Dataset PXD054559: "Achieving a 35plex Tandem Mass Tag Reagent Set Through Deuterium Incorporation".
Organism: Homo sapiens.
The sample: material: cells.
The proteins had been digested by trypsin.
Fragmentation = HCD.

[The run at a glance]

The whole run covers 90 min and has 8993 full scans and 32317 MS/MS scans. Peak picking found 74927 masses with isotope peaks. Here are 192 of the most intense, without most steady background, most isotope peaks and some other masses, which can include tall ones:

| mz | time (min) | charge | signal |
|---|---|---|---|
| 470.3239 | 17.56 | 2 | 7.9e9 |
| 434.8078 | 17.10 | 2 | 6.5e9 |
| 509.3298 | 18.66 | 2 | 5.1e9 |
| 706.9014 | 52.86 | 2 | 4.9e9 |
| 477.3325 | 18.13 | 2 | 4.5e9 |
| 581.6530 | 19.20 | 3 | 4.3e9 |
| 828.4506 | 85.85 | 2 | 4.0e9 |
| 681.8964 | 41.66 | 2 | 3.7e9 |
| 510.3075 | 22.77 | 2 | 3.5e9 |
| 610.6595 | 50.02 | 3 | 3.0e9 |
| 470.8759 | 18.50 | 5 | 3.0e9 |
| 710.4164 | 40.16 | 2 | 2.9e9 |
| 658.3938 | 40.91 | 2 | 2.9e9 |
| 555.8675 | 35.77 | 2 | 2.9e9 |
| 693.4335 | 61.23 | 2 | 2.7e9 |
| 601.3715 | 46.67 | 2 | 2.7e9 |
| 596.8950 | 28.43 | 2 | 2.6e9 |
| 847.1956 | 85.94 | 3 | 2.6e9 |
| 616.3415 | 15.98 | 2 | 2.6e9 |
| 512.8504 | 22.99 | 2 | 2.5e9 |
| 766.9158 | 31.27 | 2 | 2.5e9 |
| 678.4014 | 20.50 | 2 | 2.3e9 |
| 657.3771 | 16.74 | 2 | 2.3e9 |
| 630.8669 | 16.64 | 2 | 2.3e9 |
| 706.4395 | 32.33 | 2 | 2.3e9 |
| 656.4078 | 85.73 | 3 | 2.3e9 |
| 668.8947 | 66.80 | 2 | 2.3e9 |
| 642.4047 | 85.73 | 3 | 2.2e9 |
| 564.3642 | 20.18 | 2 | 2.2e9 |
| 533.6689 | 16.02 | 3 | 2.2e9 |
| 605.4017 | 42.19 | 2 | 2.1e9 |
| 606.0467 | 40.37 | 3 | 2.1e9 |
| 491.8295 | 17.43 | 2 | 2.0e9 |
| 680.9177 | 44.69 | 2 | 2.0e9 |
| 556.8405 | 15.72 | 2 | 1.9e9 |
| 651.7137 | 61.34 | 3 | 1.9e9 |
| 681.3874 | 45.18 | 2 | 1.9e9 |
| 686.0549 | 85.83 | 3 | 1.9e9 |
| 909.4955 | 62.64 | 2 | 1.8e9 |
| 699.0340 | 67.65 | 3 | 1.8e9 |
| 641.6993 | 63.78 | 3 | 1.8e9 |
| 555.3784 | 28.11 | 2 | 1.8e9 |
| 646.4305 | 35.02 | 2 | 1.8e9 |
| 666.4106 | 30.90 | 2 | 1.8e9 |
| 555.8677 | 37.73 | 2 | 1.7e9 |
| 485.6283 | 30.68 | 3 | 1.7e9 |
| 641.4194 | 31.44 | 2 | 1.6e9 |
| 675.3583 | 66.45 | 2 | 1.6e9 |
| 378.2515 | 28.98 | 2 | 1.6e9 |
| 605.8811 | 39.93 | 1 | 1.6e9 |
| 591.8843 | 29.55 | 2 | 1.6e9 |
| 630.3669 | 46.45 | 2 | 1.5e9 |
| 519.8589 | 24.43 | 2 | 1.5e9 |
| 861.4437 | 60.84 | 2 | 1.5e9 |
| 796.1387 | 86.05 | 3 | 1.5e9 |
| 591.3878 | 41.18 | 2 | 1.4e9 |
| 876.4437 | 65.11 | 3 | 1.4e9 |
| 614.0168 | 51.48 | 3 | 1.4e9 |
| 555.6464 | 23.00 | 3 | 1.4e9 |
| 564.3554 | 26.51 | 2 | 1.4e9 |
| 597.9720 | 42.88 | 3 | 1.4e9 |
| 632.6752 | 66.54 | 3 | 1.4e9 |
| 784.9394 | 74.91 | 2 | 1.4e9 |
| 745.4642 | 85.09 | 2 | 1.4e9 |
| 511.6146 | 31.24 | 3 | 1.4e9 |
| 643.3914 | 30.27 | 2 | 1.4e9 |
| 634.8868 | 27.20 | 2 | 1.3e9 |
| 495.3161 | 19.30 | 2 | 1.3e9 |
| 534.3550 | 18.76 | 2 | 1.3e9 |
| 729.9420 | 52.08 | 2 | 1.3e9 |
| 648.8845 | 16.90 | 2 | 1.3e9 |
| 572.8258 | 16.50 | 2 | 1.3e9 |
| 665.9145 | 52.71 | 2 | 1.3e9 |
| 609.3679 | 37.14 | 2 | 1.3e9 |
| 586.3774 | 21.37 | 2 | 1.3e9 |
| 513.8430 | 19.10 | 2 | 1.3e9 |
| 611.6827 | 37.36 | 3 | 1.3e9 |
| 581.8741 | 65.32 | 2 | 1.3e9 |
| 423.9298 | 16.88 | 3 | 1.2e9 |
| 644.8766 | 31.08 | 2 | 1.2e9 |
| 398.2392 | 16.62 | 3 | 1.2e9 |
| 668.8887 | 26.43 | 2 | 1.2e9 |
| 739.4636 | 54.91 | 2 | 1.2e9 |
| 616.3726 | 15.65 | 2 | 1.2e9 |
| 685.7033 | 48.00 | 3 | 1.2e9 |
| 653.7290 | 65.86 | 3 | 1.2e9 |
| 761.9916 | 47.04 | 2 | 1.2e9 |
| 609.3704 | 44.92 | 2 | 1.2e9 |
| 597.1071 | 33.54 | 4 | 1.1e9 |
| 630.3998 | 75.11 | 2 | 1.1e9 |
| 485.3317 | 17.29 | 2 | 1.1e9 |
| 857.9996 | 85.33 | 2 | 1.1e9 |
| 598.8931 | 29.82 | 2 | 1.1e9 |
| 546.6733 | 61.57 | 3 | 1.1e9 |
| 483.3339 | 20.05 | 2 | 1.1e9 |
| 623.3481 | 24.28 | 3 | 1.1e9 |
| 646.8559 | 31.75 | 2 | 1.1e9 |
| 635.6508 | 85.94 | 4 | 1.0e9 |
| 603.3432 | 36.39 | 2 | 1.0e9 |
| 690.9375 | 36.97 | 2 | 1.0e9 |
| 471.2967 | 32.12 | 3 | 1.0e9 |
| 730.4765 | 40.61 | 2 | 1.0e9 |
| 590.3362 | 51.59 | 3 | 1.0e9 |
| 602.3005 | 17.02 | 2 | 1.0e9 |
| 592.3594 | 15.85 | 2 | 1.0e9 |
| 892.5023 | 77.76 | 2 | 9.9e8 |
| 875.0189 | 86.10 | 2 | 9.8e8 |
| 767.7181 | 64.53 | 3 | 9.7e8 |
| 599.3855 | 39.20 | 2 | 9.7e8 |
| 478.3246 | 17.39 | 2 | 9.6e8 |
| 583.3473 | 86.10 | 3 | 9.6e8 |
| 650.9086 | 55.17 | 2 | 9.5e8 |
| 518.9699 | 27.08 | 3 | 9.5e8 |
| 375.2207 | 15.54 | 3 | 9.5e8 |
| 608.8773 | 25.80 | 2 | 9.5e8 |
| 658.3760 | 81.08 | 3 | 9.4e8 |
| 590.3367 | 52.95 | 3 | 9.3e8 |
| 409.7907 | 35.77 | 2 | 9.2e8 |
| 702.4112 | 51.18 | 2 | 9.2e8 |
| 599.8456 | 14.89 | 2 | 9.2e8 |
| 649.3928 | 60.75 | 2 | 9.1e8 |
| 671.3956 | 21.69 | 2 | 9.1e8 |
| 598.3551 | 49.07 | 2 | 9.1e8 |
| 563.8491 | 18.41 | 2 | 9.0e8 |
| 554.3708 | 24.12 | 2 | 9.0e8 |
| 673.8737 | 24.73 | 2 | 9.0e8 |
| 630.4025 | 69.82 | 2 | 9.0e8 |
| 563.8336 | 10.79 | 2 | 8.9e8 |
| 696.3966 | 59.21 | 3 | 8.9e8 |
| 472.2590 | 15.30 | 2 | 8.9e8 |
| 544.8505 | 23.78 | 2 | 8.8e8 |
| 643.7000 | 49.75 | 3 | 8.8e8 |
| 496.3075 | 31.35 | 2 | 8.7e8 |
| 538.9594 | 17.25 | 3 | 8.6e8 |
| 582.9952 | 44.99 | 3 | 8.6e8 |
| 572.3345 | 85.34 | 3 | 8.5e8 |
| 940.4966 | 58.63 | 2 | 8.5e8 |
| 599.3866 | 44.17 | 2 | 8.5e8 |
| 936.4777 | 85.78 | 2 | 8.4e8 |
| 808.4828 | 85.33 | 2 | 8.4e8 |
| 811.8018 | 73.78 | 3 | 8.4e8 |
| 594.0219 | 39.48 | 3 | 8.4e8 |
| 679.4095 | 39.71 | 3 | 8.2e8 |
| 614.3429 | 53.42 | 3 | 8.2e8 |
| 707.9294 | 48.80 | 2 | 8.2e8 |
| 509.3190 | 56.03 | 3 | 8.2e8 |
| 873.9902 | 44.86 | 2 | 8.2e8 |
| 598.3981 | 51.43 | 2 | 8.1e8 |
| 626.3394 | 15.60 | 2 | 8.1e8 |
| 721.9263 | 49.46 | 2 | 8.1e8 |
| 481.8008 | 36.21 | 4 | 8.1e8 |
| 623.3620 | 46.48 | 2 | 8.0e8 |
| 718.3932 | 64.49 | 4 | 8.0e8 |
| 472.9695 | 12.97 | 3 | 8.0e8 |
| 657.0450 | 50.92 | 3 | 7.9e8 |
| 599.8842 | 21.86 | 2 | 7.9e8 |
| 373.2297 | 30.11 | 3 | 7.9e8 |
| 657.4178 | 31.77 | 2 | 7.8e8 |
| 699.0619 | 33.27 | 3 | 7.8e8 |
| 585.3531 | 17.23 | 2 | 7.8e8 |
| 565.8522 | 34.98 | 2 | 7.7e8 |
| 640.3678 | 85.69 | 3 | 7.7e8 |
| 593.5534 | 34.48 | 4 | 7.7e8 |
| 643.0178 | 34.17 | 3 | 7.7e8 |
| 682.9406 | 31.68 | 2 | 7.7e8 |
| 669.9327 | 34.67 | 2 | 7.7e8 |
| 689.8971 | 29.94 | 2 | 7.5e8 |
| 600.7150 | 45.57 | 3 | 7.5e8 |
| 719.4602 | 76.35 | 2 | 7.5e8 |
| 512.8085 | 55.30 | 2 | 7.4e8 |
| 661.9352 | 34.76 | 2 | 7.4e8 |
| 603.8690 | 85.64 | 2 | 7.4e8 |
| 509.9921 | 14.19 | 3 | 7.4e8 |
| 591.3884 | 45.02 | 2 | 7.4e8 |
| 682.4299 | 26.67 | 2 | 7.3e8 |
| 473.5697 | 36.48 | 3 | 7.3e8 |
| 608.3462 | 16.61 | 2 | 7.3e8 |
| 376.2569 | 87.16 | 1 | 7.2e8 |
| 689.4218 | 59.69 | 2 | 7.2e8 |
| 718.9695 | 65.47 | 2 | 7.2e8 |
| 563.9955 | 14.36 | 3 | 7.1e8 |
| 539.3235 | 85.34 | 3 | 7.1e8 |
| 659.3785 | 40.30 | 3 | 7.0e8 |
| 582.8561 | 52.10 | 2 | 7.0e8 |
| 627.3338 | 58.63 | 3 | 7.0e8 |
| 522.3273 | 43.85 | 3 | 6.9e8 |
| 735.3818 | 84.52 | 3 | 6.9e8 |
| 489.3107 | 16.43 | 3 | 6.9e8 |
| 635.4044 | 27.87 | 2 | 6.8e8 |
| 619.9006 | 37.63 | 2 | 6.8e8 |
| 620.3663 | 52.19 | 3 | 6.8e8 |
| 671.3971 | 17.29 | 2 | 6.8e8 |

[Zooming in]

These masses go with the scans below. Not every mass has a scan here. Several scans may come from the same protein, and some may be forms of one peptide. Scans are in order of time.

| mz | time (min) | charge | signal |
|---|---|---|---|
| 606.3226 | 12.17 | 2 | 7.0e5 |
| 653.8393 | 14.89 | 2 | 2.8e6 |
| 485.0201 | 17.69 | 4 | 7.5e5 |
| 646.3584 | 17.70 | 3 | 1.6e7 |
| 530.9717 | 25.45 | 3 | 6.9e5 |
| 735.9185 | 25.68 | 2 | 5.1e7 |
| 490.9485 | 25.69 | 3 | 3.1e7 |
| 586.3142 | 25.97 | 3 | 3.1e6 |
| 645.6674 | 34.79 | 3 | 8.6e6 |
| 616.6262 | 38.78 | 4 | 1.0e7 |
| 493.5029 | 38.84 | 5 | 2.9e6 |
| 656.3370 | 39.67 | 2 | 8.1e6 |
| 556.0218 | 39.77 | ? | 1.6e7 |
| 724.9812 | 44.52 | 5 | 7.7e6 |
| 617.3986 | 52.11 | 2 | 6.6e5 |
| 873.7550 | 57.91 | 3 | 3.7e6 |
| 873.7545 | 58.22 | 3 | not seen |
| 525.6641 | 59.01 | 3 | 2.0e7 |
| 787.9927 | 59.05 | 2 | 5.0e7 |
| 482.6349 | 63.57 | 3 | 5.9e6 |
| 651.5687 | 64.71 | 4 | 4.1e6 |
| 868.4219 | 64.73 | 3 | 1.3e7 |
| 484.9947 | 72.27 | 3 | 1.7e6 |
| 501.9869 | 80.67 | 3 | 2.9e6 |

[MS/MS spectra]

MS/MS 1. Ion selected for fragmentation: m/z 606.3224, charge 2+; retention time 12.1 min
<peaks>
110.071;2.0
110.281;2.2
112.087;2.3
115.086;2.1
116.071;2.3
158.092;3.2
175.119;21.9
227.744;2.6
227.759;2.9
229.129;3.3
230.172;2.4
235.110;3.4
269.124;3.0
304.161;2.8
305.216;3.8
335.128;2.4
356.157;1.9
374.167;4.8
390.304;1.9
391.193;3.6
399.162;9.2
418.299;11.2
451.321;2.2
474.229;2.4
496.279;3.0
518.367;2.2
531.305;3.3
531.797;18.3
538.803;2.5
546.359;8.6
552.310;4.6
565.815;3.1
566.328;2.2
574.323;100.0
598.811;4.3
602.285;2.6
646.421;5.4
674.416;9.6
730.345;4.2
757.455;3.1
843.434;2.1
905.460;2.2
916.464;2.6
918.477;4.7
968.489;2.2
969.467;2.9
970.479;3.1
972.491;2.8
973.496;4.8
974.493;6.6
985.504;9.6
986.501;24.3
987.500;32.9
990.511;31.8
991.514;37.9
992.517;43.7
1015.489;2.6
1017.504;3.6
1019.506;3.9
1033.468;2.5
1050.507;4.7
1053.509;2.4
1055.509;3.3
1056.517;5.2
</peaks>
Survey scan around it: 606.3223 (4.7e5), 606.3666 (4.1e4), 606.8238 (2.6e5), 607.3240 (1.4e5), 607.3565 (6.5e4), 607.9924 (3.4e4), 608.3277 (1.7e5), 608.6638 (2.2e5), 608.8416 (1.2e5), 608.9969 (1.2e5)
Best candidate: [+304.2071]-LQQM[+15.9949]SER
Match probability: 98%
Protein: KxDL motif-containing protein 1 (KXD1, Q9BQD3)
Labelled peaks:
112.087	imm(R-NH3)
158.092	y1-NH3
175.119	y1
304.161	y2
305.216	cleaved tag
374.167	y3-NH3
390.304	a1
391.193	y3
418.299	b1
474.229	y4-CH4SO
518.367	a2
546.359	b2
574.323	precursor-CH4SO++
602.285	y5-CH4SO
646.421	a3
674.416	b3
730.345	y6-CH4SO
757.455	b4-CH4SO
1019.506	b6-H2O

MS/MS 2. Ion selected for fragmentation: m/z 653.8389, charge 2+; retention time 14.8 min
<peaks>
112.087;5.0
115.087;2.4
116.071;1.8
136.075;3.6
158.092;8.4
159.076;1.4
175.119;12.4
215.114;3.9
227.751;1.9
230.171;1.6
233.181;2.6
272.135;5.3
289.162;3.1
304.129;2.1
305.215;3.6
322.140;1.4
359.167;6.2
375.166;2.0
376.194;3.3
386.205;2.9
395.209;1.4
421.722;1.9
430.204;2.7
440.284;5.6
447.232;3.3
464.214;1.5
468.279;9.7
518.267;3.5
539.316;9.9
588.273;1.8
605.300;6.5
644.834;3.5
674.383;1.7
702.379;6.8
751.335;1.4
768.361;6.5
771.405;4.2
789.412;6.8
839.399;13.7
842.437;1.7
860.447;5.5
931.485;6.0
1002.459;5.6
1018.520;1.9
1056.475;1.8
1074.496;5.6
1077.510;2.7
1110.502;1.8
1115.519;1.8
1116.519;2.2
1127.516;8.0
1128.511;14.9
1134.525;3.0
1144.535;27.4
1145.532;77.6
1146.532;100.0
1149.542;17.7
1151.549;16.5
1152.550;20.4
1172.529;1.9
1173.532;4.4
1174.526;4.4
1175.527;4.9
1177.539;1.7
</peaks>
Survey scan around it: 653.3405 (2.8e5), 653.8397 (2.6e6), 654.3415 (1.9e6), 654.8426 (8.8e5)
Best candidate: [+304.2071]-YAYSAASGGR
Match probability: 99%
Protein: Integrin alpha-2 (ITGA2, P17301)
Labelled peaks:
112.087	imm(R-NH3)
136.075	imm(Y)
158.092	y1-NH3
175.119	y1
215.114	y2-NH3
272.135	y3-NH3
289.162	y3
304.129	internal-AYS-H2O
305.215	cleaved tag
322.140	internal-AYS
359.167	y4-NH3
376.194	y4
430.204	y5-NH3
440.284	a1
447.232	y5
468.279	b1
518.267	y6
539.316	b2
588.273	y7-NH3
605.300	y7
644.834	precursor-H2O++
674.383	a3
702.379	b3
751.335	y8-NH3
768.361	y8
771.405	b4-H2O
789.412	b4
839.399	y9
842.437	b5-H2O
860.447	b5
931.485	b6
1018.520	b7

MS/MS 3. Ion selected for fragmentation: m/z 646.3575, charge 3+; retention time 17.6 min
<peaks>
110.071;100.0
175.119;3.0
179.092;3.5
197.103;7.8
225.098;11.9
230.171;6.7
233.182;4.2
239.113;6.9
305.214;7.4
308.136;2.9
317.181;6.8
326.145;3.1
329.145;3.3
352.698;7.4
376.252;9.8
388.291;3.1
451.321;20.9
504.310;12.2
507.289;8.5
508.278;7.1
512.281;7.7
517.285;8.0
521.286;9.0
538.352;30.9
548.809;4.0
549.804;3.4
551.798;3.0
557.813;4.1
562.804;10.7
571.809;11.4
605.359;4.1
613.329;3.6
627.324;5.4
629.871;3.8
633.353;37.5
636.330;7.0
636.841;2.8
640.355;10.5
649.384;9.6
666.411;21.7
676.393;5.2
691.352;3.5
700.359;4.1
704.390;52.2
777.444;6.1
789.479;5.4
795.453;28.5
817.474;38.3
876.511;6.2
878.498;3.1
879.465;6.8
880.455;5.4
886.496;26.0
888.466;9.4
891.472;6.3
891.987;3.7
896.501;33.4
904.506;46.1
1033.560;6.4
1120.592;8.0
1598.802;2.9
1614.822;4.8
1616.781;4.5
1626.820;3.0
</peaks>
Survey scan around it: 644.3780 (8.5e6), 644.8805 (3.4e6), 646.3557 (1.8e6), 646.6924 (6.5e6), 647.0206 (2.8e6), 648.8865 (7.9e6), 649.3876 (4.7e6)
Best candidate: [+304.2071]-AQEALSHTEQSK[+304.2071]
Match probability: 99%
Protein: Huntingtin-interacting protein 1-related protein (HIP1R, O75146)
Labelled peaks:
110.071	imm(H)
197.103	internal-SH-CO
225.098	internal-SH
239.113	internal-HT
305.214	cleaved tag
308.136	internal-SHT-H2O
326.145	internal-SHT
329.145	internal-QEA
376.252	b1
451.321	y1
504.310	b2
508.278	y6-H2O++
512.281	b7-H2O++
517.285	y6++
521.286	b7++
538.352	y2
551.798	y7-H2O++
562.804	b8-H2O++
571.809	b8++
605.359	a3
627.324	b9-H2O++
633.353	b3
636.330	b9++
640.355	precursor-H2O+++
649.384	y3-NH3
666.411	y3
676.393	a4
691.352	b10-H2O++
700.359	b10++
704.390	b4
777.444	y4-H2O
789.479	a5
795.453	y4
817.474	b5
876.511	a6
878.498	y5-H2O
886.496	b6-H2O
896.501	y5
904.506	b6
1033.560	y6
1120.592	y7

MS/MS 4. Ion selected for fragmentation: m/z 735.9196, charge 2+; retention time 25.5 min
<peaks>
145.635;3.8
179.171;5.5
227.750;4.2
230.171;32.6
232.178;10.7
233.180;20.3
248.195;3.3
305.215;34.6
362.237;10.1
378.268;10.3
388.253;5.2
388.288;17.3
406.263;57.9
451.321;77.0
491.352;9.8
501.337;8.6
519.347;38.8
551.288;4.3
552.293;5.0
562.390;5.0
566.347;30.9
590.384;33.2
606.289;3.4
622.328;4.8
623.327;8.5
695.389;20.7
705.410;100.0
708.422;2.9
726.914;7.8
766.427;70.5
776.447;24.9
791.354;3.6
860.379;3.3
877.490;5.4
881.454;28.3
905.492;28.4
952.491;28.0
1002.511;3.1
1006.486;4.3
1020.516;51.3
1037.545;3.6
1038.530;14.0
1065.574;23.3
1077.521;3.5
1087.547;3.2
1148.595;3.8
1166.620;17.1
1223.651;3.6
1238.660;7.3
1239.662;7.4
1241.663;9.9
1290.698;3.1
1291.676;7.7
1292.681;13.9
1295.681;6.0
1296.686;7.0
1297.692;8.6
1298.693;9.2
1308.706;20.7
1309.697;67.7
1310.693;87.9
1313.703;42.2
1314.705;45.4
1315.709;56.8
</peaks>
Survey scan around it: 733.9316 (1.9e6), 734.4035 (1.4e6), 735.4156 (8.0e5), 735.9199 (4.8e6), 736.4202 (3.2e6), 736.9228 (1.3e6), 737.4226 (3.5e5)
Best candidate: [+304.2071]-TLADAEDK[+304.2071]
Match probability: 99%
Protein: Poly(A) RNA polymerase, mitochondrial (MTPAP, Q9NVV4)
Labelled peaks:
305.215	cleaved tag
378.268	a1
406.263	b1
451.321	y1
491.352	a2
501.337	b2-H2O
519.347	b2
562.390	a3
566.347	y2
590.384	b3
695.389	y3
705.410	b4
726.914	precursor-H2O++
766.427	y4
776.447	b5
877.490	a6
881.454	y5
905.492	b6
952.491	y6
1002.511	b7-H2O
1020.516	b7
1065.574	y7

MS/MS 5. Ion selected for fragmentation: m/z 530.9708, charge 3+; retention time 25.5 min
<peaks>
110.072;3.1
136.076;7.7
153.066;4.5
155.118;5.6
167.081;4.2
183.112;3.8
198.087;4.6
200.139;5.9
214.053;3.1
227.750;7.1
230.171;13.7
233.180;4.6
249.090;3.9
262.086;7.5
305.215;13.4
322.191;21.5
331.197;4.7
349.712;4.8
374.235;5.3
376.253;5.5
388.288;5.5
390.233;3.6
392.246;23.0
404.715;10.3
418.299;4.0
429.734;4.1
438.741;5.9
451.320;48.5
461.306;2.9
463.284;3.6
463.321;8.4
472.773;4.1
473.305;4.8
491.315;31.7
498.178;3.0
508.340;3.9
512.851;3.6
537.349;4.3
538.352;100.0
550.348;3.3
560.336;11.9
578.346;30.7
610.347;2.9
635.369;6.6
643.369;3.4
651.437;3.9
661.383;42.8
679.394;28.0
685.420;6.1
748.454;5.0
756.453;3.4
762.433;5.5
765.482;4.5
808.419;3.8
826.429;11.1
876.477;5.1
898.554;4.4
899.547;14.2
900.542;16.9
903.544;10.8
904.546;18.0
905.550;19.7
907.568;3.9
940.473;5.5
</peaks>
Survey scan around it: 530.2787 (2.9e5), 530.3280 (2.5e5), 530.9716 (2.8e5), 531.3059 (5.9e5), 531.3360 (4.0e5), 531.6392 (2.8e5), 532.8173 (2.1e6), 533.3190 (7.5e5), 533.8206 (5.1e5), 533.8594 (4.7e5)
Best candidate: [+304.2071]-SVSTM[+15.9949]NLSK[+304.2071]
Match probability: 99%
Protein: Ensconsin (MAP7, Q14244)
Labelled peaks:
249.090	internal-TM[+15.9949]
262.086	internal-M[+15.9949]N
305.215	cleaved tag
374.235	y4-H2O++
392.246	b1
451.320	y1
463.321	a2
473.305	b2-H2O
491.315	b2
538.352	y2
550.348	a3
560.336	b3-H2O
578.346	b3
651.437	y3
661.383	b4-H2O
679.394	b4
748.454	y4-NH3
762.433	b5-CH4SO
765.482	y4
808.419	b5-H2O
826.429	b5
876.477	b6-CH4SO
940.473	b6

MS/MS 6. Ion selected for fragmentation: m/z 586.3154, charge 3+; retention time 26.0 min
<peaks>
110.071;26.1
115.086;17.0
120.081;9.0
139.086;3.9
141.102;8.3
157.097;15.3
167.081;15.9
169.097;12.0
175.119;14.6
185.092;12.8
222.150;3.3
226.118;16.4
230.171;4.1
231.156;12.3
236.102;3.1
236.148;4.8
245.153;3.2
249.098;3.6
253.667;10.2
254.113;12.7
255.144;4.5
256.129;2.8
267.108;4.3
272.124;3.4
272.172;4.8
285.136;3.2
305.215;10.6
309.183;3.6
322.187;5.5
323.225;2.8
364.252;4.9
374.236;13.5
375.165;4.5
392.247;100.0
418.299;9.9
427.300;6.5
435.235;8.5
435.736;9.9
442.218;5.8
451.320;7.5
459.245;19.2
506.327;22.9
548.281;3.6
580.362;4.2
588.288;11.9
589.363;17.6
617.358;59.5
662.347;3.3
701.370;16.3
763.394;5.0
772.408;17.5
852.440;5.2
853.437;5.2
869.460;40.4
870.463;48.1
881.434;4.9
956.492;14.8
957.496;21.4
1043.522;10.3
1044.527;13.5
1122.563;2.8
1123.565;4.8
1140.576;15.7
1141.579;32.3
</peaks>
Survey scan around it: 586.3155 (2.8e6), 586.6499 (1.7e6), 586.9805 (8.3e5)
Best candidate: [+304.2071]-SPQPSSPALEHFR
Match probability: 99%
Protein: Transient receptor potential cation channel subfamily M member 4 (TRPM4, Q8TD43)
Labelled peaks:
110.071	imm(H)
120.081	imm(F)
141.102	internal-PA-CO
157.097	internal-PS-CO
167.081	internal-PS-H2O
169.097	internal-PA
175.119	y1
185.092	internal-PS
226.118	internal-PQ
249.098	internal-EH-H2O
254.113	internal-PSS-H2O
256.129	internal-SPA
267.108	internal-EH
272.124	internal-PSS
285.136	internal-HF
305.215	cleaved tag
322.187	y2
364.252	a1
392.247	b1
435.235	y7++
442.218	y3-NH3
459.245	y3
548.281	internal-PALEH
588.288	y4
589.363	a3
617.358	b3
701.370	y5
772.408	y6
852.440	y7-NH3
853.437	y7-NH3 isotope
869.460	y7
870.463	b6-H2O
956.492	y8
1043.522	y9
1044.527	y9 isotope
1122.563	y10-H2O
1140.576	y10

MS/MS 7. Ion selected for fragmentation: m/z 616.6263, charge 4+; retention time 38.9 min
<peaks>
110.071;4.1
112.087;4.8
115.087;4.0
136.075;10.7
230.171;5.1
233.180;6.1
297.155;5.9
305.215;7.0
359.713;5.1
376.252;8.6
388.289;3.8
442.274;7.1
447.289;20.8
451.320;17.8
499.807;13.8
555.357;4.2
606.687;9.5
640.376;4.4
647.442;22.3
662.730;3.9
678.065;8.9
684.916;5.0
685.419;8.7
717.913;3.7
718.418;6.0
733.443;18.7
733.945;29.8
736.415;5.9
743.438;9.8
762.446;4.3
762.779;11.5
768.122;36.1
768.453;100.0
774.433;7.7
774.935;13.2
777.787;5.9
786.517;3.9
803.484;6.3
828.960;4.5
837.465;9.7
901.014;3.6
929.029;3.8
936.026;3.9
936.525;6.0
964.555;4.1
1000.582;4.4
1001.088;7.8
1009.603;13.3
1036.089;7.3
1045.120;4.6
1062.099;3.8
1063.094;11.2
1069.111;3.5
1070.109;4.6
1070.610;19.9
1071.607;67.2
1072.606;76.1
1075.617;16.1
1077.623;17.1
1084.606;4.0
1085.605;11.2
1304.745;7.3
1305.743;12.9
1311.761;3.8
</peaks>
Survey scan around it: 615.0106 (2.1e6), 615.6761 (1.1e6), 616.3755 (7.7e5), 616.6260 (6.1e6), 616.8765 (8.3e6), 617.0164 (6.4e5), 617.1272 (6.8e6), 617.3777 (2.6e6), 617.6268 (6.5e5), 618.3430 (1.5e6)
Best candidate: [+304.2071]-AAPAQVRPPSPGNIRPVK[+304.2071]
Match probability: 99%
Protein: Ensconsin (MAP7, Q14244)
Labelled peaks:
112.087	imm(R-NH3)
305.215	cleaved tag
376.252	b1
447.289	b2
451.320	y1
499.807	b7++
640.376	b10++
647.442	y3
684.916	y10++
733.443	y11++
733.945	y11++ isotope
743.438	b5
774.433	b13++
774.935	b13++ isotope
786.517	y4-NH3
1000.582	y16-NH3++
1001.088	y16-NH3++ isotope

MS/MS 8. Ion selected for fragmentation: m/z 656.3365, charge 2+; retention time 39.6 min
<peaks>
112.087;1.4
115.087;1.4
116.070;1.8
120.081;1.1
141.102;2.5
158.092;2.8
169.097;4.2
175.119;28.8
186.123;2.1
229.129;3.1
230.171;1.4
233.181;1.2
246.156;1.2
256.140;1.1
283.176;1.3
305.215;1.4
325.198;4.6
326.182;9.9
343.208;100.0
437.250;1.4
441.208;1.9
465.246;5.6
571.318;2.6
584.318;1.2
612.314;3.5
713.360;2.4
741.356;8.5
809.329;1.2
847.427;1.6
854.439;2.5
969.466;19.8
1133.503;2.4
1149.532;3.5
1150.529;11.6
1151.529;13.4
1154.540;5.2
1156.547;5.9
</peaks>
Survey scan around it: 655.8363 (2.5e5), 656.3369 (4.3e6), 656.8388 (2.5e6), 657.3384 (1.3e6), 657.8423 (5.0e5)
Best candidate: [+304.2071]-C[+57.0215]FELDPAR
Match probability: 99%
Protein: Cell division cycle protein 20 homolog (CDC20, Q12834)
Labelled peaks:
112.087	imm(R-NH3)
120.081	imm(F)
141.102	internal-PA-CO
158.092	y1-NH3
169.097	internal-PA
175.119	y1
229.129	y2-NH3
246.156	y2
305.215	cleaved tag
325.198	y3-H2O
326.182	y3-NH3
343.208	y3
437.250	a1
441.208	y4-NH3
465.246	b1
571.318	y5
584.318	a2
612.314	b2
713.360	a3
741.356	b3
847.427	y7
854.439	b4
969.466	b5

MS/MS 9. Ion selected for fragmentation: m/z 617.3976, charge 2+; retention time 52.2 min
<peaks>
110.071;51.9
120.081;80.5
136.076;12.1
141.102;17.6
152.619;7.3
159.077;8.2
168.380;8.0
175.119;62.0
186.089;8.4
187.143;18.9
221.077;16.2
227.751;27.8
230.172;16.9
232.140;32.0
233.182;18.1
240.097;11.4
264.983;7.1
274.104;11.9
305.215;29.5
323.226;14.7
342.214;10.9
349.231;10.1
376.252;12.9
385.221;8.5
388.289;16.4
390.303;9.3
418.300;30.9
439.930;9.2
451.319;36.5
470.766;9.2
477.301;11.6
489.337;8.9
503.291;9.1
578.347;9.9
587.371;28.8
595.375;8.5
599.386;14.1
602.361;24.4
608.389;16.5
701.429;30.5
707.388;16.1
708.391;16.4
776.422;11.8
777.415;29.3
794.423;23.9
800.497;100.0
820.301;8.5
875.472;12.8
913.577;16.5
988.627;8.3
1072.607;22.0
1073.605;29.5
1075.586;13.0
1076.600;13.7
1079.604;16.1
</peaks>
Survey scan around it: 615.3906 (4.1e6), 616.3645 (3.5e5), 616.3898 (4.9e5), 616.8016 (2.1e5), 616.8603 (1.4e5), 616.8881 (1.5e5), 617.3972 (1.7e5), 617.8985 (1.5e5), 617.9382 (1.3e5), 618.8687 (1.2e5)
Best candidate: unassigned

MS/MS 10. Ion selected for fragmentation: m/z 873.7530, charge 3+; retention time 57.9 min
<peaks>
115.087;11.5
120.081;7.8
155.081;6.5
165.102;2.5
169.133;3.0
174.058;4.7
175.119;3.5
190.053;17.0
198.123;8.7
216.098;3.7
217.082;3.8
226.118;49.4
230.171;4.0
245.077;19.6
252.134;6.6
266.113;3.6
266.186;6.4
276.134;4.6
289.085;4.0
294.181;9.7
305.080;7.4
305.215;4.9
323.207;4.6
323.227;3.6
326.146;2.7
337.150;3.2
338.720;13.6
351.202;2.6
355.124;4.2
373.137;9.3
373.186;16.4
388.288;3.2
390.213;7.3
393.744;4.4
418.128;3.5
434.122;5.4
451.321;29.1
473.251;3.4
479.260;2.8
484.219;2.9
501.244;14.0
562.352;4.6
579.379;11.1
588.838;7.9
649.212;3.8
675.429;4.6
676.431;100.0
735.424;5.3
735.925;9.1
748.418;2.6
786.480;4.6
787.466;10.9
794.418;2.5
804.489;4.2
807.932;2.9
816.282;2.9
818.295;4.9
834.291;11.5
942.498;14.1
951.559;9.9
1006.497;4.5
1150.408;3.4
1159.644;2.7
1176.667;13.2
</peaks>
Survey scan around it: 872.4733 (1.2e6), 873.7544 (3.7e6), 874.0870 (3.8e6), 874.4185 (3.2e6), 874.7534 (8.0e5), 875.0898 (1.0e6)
Best candidate: [+42.0106]-M[+15.9949]DEQSQGMQGPPVPQFQPQK[+304.2071]
Match probability: 99%
Protein: Serine/threonine-protein kinase Nek7 (NEK7, Q8TDX7)
Labelled peaks:
120.081	imm(F)
155.081	internal-GP
190.053	b1
198.123	internal-PQ-CO
216.098	internal-QS
217.082	internal-DE-CO
226.118	internal-PQ
245.077	internal-DE
252.134	internal-GPP
276.134	internal-QF
294.181	internal-PPV
305.080	b2
305.215	cleaved tag
338.720	y3++
351.202	internal-GPPV
355.124	internal-DEQ-H2O
373.137	internal-DEQ
373.186	internal-PQF
434.122	b3
451.321	y1
501.244	internal-PQFQ
562.352	y2-NH3
579.379	y2
588.838	y7++
649.212	b5
676.431	y3
735.424	y10++
735.925	y10++ isotope
786.480	y4-H2O
787.466	y4-NH3
804.489	y4
816.282	b7-H2O
834.291	b7
951.559	y5
1150.408	b10
1159.644	y7-NH3
1176.667	y7

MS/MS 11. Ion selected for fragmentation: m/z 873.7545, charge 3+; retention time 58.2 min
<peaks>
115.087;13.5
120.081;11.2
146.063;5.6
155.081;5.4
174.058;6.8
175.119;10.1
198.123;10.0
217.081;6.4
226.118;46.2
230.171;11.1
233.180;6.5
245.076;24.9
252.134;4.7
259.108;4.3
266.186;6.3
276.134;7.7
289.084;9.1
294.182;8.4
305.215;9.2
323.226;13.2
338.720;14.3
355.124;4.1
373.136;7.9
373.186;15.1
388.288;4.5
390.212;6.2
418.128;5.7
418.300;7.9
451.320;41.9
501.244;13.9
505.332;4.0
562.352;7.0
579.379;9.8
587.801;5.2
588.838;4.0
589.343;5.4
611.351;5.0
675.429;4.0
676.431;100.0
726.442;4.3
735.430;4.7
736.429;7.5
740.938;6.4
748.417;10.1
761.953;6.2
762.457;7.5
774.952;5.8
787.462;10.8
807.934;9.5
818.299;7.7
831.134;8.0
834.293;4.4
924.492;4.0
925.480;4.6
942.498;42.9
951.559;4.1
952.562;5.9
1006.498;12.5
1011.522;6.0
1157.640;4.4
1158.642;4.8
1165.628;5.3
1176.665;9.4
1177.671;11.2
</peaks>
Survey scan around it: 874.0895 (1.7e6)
Same precursor as scan 10 and at about the same time. A modification may sit on another residue here, which would move the fragments between the two sites. Recurring here: scan 10's y1, y2, y3, y3++, y5, y7, y7++ and y10++.
Best candidate: [+42.0106]-MDEQSQGM[+15.9949]QGPPVPQFQPQK[+304.2071]
Match probability: 99%
Protein: Serine/threonine-protein kinase Nek7 (NEK7, Q8TDX7)
Labelled peaks:
120.081	imm(F)
146.063	a1
174.058	b1
252.134	internal-GPP
289.084	b2
294.182	internal-PPV
305.215	cleaved tag
338.720	y3++
355.124	internal-DEQ-H2O
373.136	internal-DEQ
373.186	internal-PQF
418.128	b3
451.320	y1
501.244	internal-PQFQ
562.352	y2-NH3
579.379	y2
588.838	y7++
589.343	y7++ isotope
676.431	y3
735.430	y10++
787.462	y4-NH3
818.299	b7
951.559	y5
1176.665	y7
1177.671	y7 isotope

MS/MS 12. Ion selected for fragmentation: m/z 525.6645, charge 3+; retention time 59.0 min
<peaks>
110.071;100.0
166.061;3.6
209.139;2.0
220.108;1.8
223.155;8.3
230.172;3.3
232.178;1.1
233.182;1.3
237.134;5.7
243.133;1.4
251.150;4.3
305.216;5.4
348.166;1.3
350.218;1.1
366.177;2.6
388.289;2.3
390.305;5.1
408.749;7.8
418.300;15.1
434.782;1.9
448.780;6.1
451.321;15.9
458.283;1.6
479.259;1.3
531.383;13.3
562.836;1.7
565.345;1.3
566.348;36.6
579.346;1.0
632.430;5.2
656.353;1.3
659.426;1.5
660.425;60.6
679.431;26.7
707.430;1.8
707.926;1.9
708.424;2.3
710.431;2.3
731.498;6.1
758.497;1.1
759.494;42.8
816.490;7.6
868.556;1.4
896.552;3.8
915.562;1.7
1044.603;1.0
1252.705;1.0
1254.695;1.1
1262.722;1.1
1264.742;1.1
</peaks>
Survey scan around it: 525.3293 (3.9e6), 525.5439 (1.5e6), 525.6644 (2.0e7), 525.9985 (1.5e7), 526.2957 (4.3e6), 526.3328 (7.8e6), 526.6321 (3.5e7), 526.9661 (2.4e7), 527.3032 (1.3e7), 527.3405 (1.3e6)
Best candidate: [+304.2071]-ILEVHIDK[+304.2071]
Match probability: 99%
Protein: DnaJ homolog subfamily A member 1 (DNAJA1, P31689)
Labelled peaks:
110.071	imm(H)
209.139	internal-VH-CO
223.155	internal-HI-CO
237.134	internal-VH
243.133	internal-LE
251.150	internal-HI
305.216	cleaved tag
348.166	internal-EVH-H2O
350.218	internal-VHI
366.177	internal-EVH
390.305	a1
408.749	y4++
418.300	b1
448.780	b5++
451.321	y1
458.283	y5++
479.259	internal-LEVH
531.383	b2
562.836	b7++
566.348	y2
579.346	y7++
632.430	a3
660.425	b3
679.431	y3
731.498	a4
759.494	b4
816.490	y4
868.556	a5
896.552	b5
915.562	y5
1044.603	y6

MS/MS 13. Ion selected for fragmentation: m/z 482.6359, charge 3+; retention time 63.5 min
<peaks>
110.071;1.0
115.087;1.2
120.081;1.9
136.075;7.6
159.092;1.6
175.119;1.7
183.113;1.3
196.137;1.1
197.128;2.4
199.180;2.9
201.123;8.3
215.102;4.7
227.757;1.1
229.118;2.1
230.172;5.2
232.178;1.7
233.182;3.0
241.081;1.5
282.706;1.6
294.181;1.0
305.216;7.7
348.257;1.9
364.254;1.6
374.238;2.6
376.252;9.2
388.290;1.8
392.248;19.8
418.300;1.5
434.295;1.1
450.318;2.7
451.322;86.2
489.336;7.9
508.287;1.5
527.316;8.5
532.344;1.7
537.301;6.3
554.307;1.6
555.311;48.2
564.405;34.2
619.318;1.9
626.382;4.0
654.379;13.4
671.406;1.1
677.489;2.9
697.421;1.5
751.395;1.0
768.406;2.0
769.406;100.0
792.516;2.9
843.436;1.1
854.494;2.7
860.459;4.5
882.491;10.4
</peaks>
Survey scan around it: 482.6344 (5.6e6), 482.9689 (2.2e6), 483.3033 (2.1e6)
Best candidate: [+304.2071]-SYVDLLK[+304.2071]
Match probability: 99%
Protein: N-alpha-acetyltransferase 15, NatA auxiliary subunit (NAA15, Q9BXJ9)
Labelled peaks:
136.075	imm(Y)
201.123	internal-DL-CO
215.102	internal-VD
229.118	internal-DL
282.706	y2++
305.216	cleaved tag
364.254	a1
392.248	b1
434.295	y1-NH3
451.322	y1
527.316	a2
537.301	b2-H2O
555.311	b2
564.405	y2
626.382	a3
654.379	b3
677.489	y3
751.395	b4-H2O
769.406	b4
792.516	y4
854.494	a5
882.491	b5

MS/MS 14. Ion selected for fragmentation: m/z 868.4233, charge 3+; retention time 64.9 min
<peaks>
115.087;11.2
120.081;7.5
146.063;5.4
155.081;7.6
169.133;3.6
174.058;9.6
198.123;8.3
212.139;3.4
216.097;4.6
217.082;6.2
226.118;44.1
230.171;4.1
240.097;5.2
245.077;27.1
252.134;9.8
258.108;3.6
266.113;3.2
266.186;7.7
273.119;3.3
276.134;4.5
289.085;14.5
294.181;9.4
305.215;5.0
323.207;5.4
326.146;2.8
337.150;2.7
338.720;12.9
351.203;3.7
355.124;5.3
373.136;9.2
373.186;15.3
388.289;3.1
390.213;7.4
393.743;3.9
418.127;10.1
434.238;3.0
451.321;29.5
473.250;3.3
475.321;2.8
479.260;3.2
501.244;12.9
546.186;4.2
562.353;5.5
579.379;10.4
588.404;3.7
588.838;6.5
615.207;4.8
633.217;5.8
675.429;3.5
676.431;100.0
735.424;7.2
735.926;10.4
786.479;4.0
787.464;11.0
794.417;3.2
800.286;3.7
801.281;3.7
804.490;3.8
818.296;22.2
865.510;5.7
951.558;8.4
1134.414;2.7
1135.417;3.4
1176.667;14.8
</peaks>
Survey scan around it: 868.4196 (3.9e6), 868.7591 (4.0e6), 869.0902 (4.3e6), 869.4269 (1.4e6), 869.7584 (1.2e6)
Against scan 10, the neutral mass is about 15.99 Da lighter. The peaks in common include scan 10's y2, y3, y3++, y4, y5, y7, y7++ and y10++. Moved by the same mass: that scan's b1 to 174.058, b2 to 289.085, b3 to 418.127, b5 to 633.217, b7 to 818.296.
Best candidate: [+42.0106]-MDEQSQGMQGPPVPQFQPQK[+304.2071]
Match probability: 99%
Protein: Serine/threonine-protein kinase Nek7 (NEK7, Q8TDX7)
Labelled peaks:
120.081	imm(F)
146.063	a1
155.081	internal-GP
174.058	b1
198.123	internal-PQ-CO
216.097	internal-QS
217.082	internal-DE-CO
226.118	internal-PQ
240.097	internal-EQ-H2O
245.077	internal-DE
252.134	internal-GPP
258.108	internal-EQ
273.119	internal-SQG
276.134	internal-QF
289.085	b2
294.181	internal-PPV
305.215	cleaved tag
338.720	y3++
351.203	internal-GPPV
355.124	internal-DEQ-H2O
373.136	internal-DEQ
373.186	internal-PQF
418.127	b3
451.321	y1
501.244	internal-PQFQ
546.186	b4
562.353	y2-NH3
579.379	y2
588.838	y7++
615.207	b5-H2O
633.217	b5
676.431	y3
735.424	y10++
735.926	y10++ isotope
786.479	y4-H2O
787.464	y4-NH3
800.286	b7-H2O
804.490	y4
818.296	b7
951.558	y5
1134.414	b10
1135.417	b10 isotope
1176.667	y7

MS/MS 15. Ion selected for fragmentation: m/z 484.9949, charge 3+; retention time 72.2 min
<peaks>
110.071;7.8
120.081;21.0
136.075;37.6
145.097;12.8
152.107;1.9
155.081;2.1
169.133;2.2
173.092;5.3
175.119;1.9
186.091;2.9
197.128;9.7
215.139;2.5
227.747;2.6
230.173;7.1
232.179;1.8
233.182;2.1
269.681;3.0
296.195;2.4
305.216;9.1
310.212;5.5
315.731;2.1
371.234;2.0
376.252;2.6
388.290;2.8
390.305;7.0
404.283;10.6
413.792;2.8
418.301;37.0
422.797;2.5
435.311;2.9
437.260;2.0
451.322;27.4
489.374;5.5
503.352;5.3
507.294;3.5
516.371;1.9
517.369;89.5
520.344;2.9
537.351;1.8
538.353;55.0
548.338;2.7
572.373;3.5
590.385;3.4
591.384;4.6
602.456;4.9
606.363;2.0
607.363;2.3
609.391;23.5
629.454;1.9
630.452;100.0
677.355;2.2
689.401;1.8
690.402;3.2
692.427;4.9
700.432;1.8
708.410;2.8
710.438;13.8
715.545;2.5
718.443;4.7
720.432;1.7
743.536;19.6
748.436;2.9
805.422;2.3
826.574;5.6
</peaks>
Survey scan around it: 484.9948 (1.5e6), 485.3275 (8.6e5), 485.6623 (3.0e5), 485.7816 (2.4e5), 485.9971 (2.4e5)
Best candidate: [+304.2071]-LVLLTASK[+304.2071]
Match probability: 99%
Protein: FLYWCH family member 2 (FLYWCH2, Q96CP2)
Labelled peaks:
145.097	internal-TA-CO
155.081	internal-TA-H2O
173.092	internal-TA
197.128	internal-LT-H2O
215.139	internal-LT
269.681	y2++
296.195	y3-H2O++
305.216	cleaved tag
390.305	a1
418.301	b1
451.322	y1
489.374	a2
517.369	b2
520.344	y2-H2O
538.353	y2
591.384	y3-H2O
602.456	a3
609.391	y3
630.452	b3
692.427	y4-H2O
710.438	y4
715.545	a4
743.536	b4
826.574	b5-H2O

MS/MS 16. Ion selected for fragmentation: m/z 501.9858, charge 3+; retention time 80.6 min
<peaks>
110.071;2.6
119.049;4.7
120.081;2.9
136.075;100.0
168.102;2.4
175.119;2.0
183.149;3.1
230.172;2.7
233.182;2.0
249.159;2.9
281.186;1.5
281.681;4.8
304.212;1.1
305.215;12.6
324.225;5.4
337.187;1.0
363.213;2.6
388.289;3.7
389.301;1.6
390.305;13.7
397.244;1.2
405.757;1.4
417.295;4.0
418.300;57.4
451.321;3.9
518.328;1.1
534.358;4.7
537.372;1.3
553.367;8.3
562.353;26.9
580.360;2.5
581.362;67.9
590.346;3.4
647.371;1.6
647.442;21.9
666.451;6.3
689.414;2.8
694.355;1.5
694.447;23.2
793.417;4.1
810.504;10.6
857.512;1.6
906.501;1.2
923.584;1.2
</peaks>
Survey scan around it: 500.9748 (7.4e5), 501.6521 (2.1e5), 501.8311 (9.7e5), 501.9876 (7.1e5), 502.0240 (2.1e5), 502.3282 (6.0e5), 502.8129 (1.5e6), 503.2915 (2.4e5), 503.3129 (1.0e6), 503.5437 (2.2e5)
Best candidate: [+304.2071]-IYLYLT[-18.0106]K[+304.2071]
Match probability: 90%
Protein: Glycine--tRNA ligase (GARS1, P41250)
Labelled peaks:
136.075	imm(Y)
305.215	cleaved tag
324.225	y3++
390.305	a1
397.244	y4-NH3++
405.757	y4++
418.300	b1
451.321	y1
534.358	y2
553.367	a2
581.362	b2
647.442	y3
666.451	a3
694.447	b3
810.504	y4
857.512	b4
923.584	y5

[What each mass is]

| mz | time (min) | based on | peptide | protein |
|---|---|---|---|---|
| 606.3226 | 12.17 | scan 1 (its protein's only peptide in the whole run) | [+304.2071]-LQQM[+15.9949]SER | KXD1 (rests on one peptide) |
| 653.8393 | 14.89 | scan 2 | [+304.2071]-YAYSAASGGR | ITGA2 |
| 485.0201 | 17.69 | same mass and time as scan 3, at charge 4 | [+304.2071]-AQEALSHTEQSK[+304.2071] | HIP1R |
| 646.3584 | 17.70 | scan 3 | [+304.2071]-AQEALSHTEQSK[+304.2071] | HIP1R |
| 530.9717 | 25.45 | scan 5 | [+304.2071]-SVSTM[+15.9949]NLSK[+304.2071] | MAP7 |
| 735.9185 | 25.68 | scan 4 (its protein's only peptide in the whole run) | [+304.2071]-TLADAEDK[+304.2071] | MTPAP (rests on one peptide) |
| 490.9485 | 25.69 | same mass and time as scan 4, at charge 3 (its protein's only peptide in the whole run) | [+304.2071]-TLADAEDK[+304.2071] | MTPAP (rests on one peptide) |
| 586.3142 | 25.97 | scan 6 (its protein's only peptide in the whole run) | [+304.2071]-SPQPSSPALEHFR | TRPM4 (rests on one peptide) |
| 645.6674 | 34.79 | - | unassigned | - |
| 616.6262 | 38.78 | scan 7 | [+304.2071]-AAPAQVRPPSPGNIRPVK[+304.2071] | MAP7 |
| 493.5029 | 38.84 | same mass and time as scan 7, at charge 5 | [+304.2071]-AAPAQVRPPSPGNIRPVK[+304.2071] | MAP7 |
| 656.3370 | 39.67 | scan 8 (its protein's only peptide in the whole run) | [+304.2071]-C[+57.0215]FELDPAR | CDC20 (rests on one peptide) |
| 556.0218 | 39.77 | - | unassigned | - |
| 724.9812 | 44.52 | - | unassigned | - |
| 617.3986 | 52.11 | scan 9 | unassigned | - |
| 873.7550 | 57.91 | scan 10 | [+42.0106]-M[+15.9949]DEQSQGMQGPPVPQFQPQK[+304.2071] | NEK7 |
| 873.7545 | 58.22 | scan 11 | [+42.0106]-MDEQSQGM[+15.9949]QGPPVPQFQPQK[+304.2071] | NEK7 |
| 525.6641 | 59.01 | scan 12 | [+304.2071]-ILEVHIDK[+304.2071] | DNAJA1 |
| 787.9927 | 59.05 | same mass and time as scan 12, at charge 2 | [+304.2071]-ILEVHIDK[+304.2071] | DNAJA1 |
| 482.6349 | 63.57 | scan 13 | [+304.2071]-SYVDLLK[+304.2071] | NAA15 |
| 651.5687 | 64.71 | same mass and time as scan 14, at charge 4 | [+42.0106]-MDEQSQGMQGPPVPQFQPQK[+304.2071] | NEK7 |
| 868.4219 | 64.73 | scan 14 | [+42.0106]-MDEQSQGMQGPPVPQFQPQK[+304.2071] | NEK7 |
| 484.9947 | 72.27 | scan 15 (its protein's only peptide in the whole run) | [+304.2071]-LVLLTASK[+304.2071] | FLYWCH2 (rests on one peptide) |
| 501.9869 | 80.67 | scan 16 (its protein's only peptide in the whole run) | [+304.2071]-IYLYLT[-18.0106]K[+304.2071] | GARS1 (rests on one peptide) |

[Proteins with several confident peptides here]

- Scans 5 and 7: 2 peptides of Ensconsin (MAP7, Q14244). These scans cover residues 181-189 and 356-373 of its 749 residues.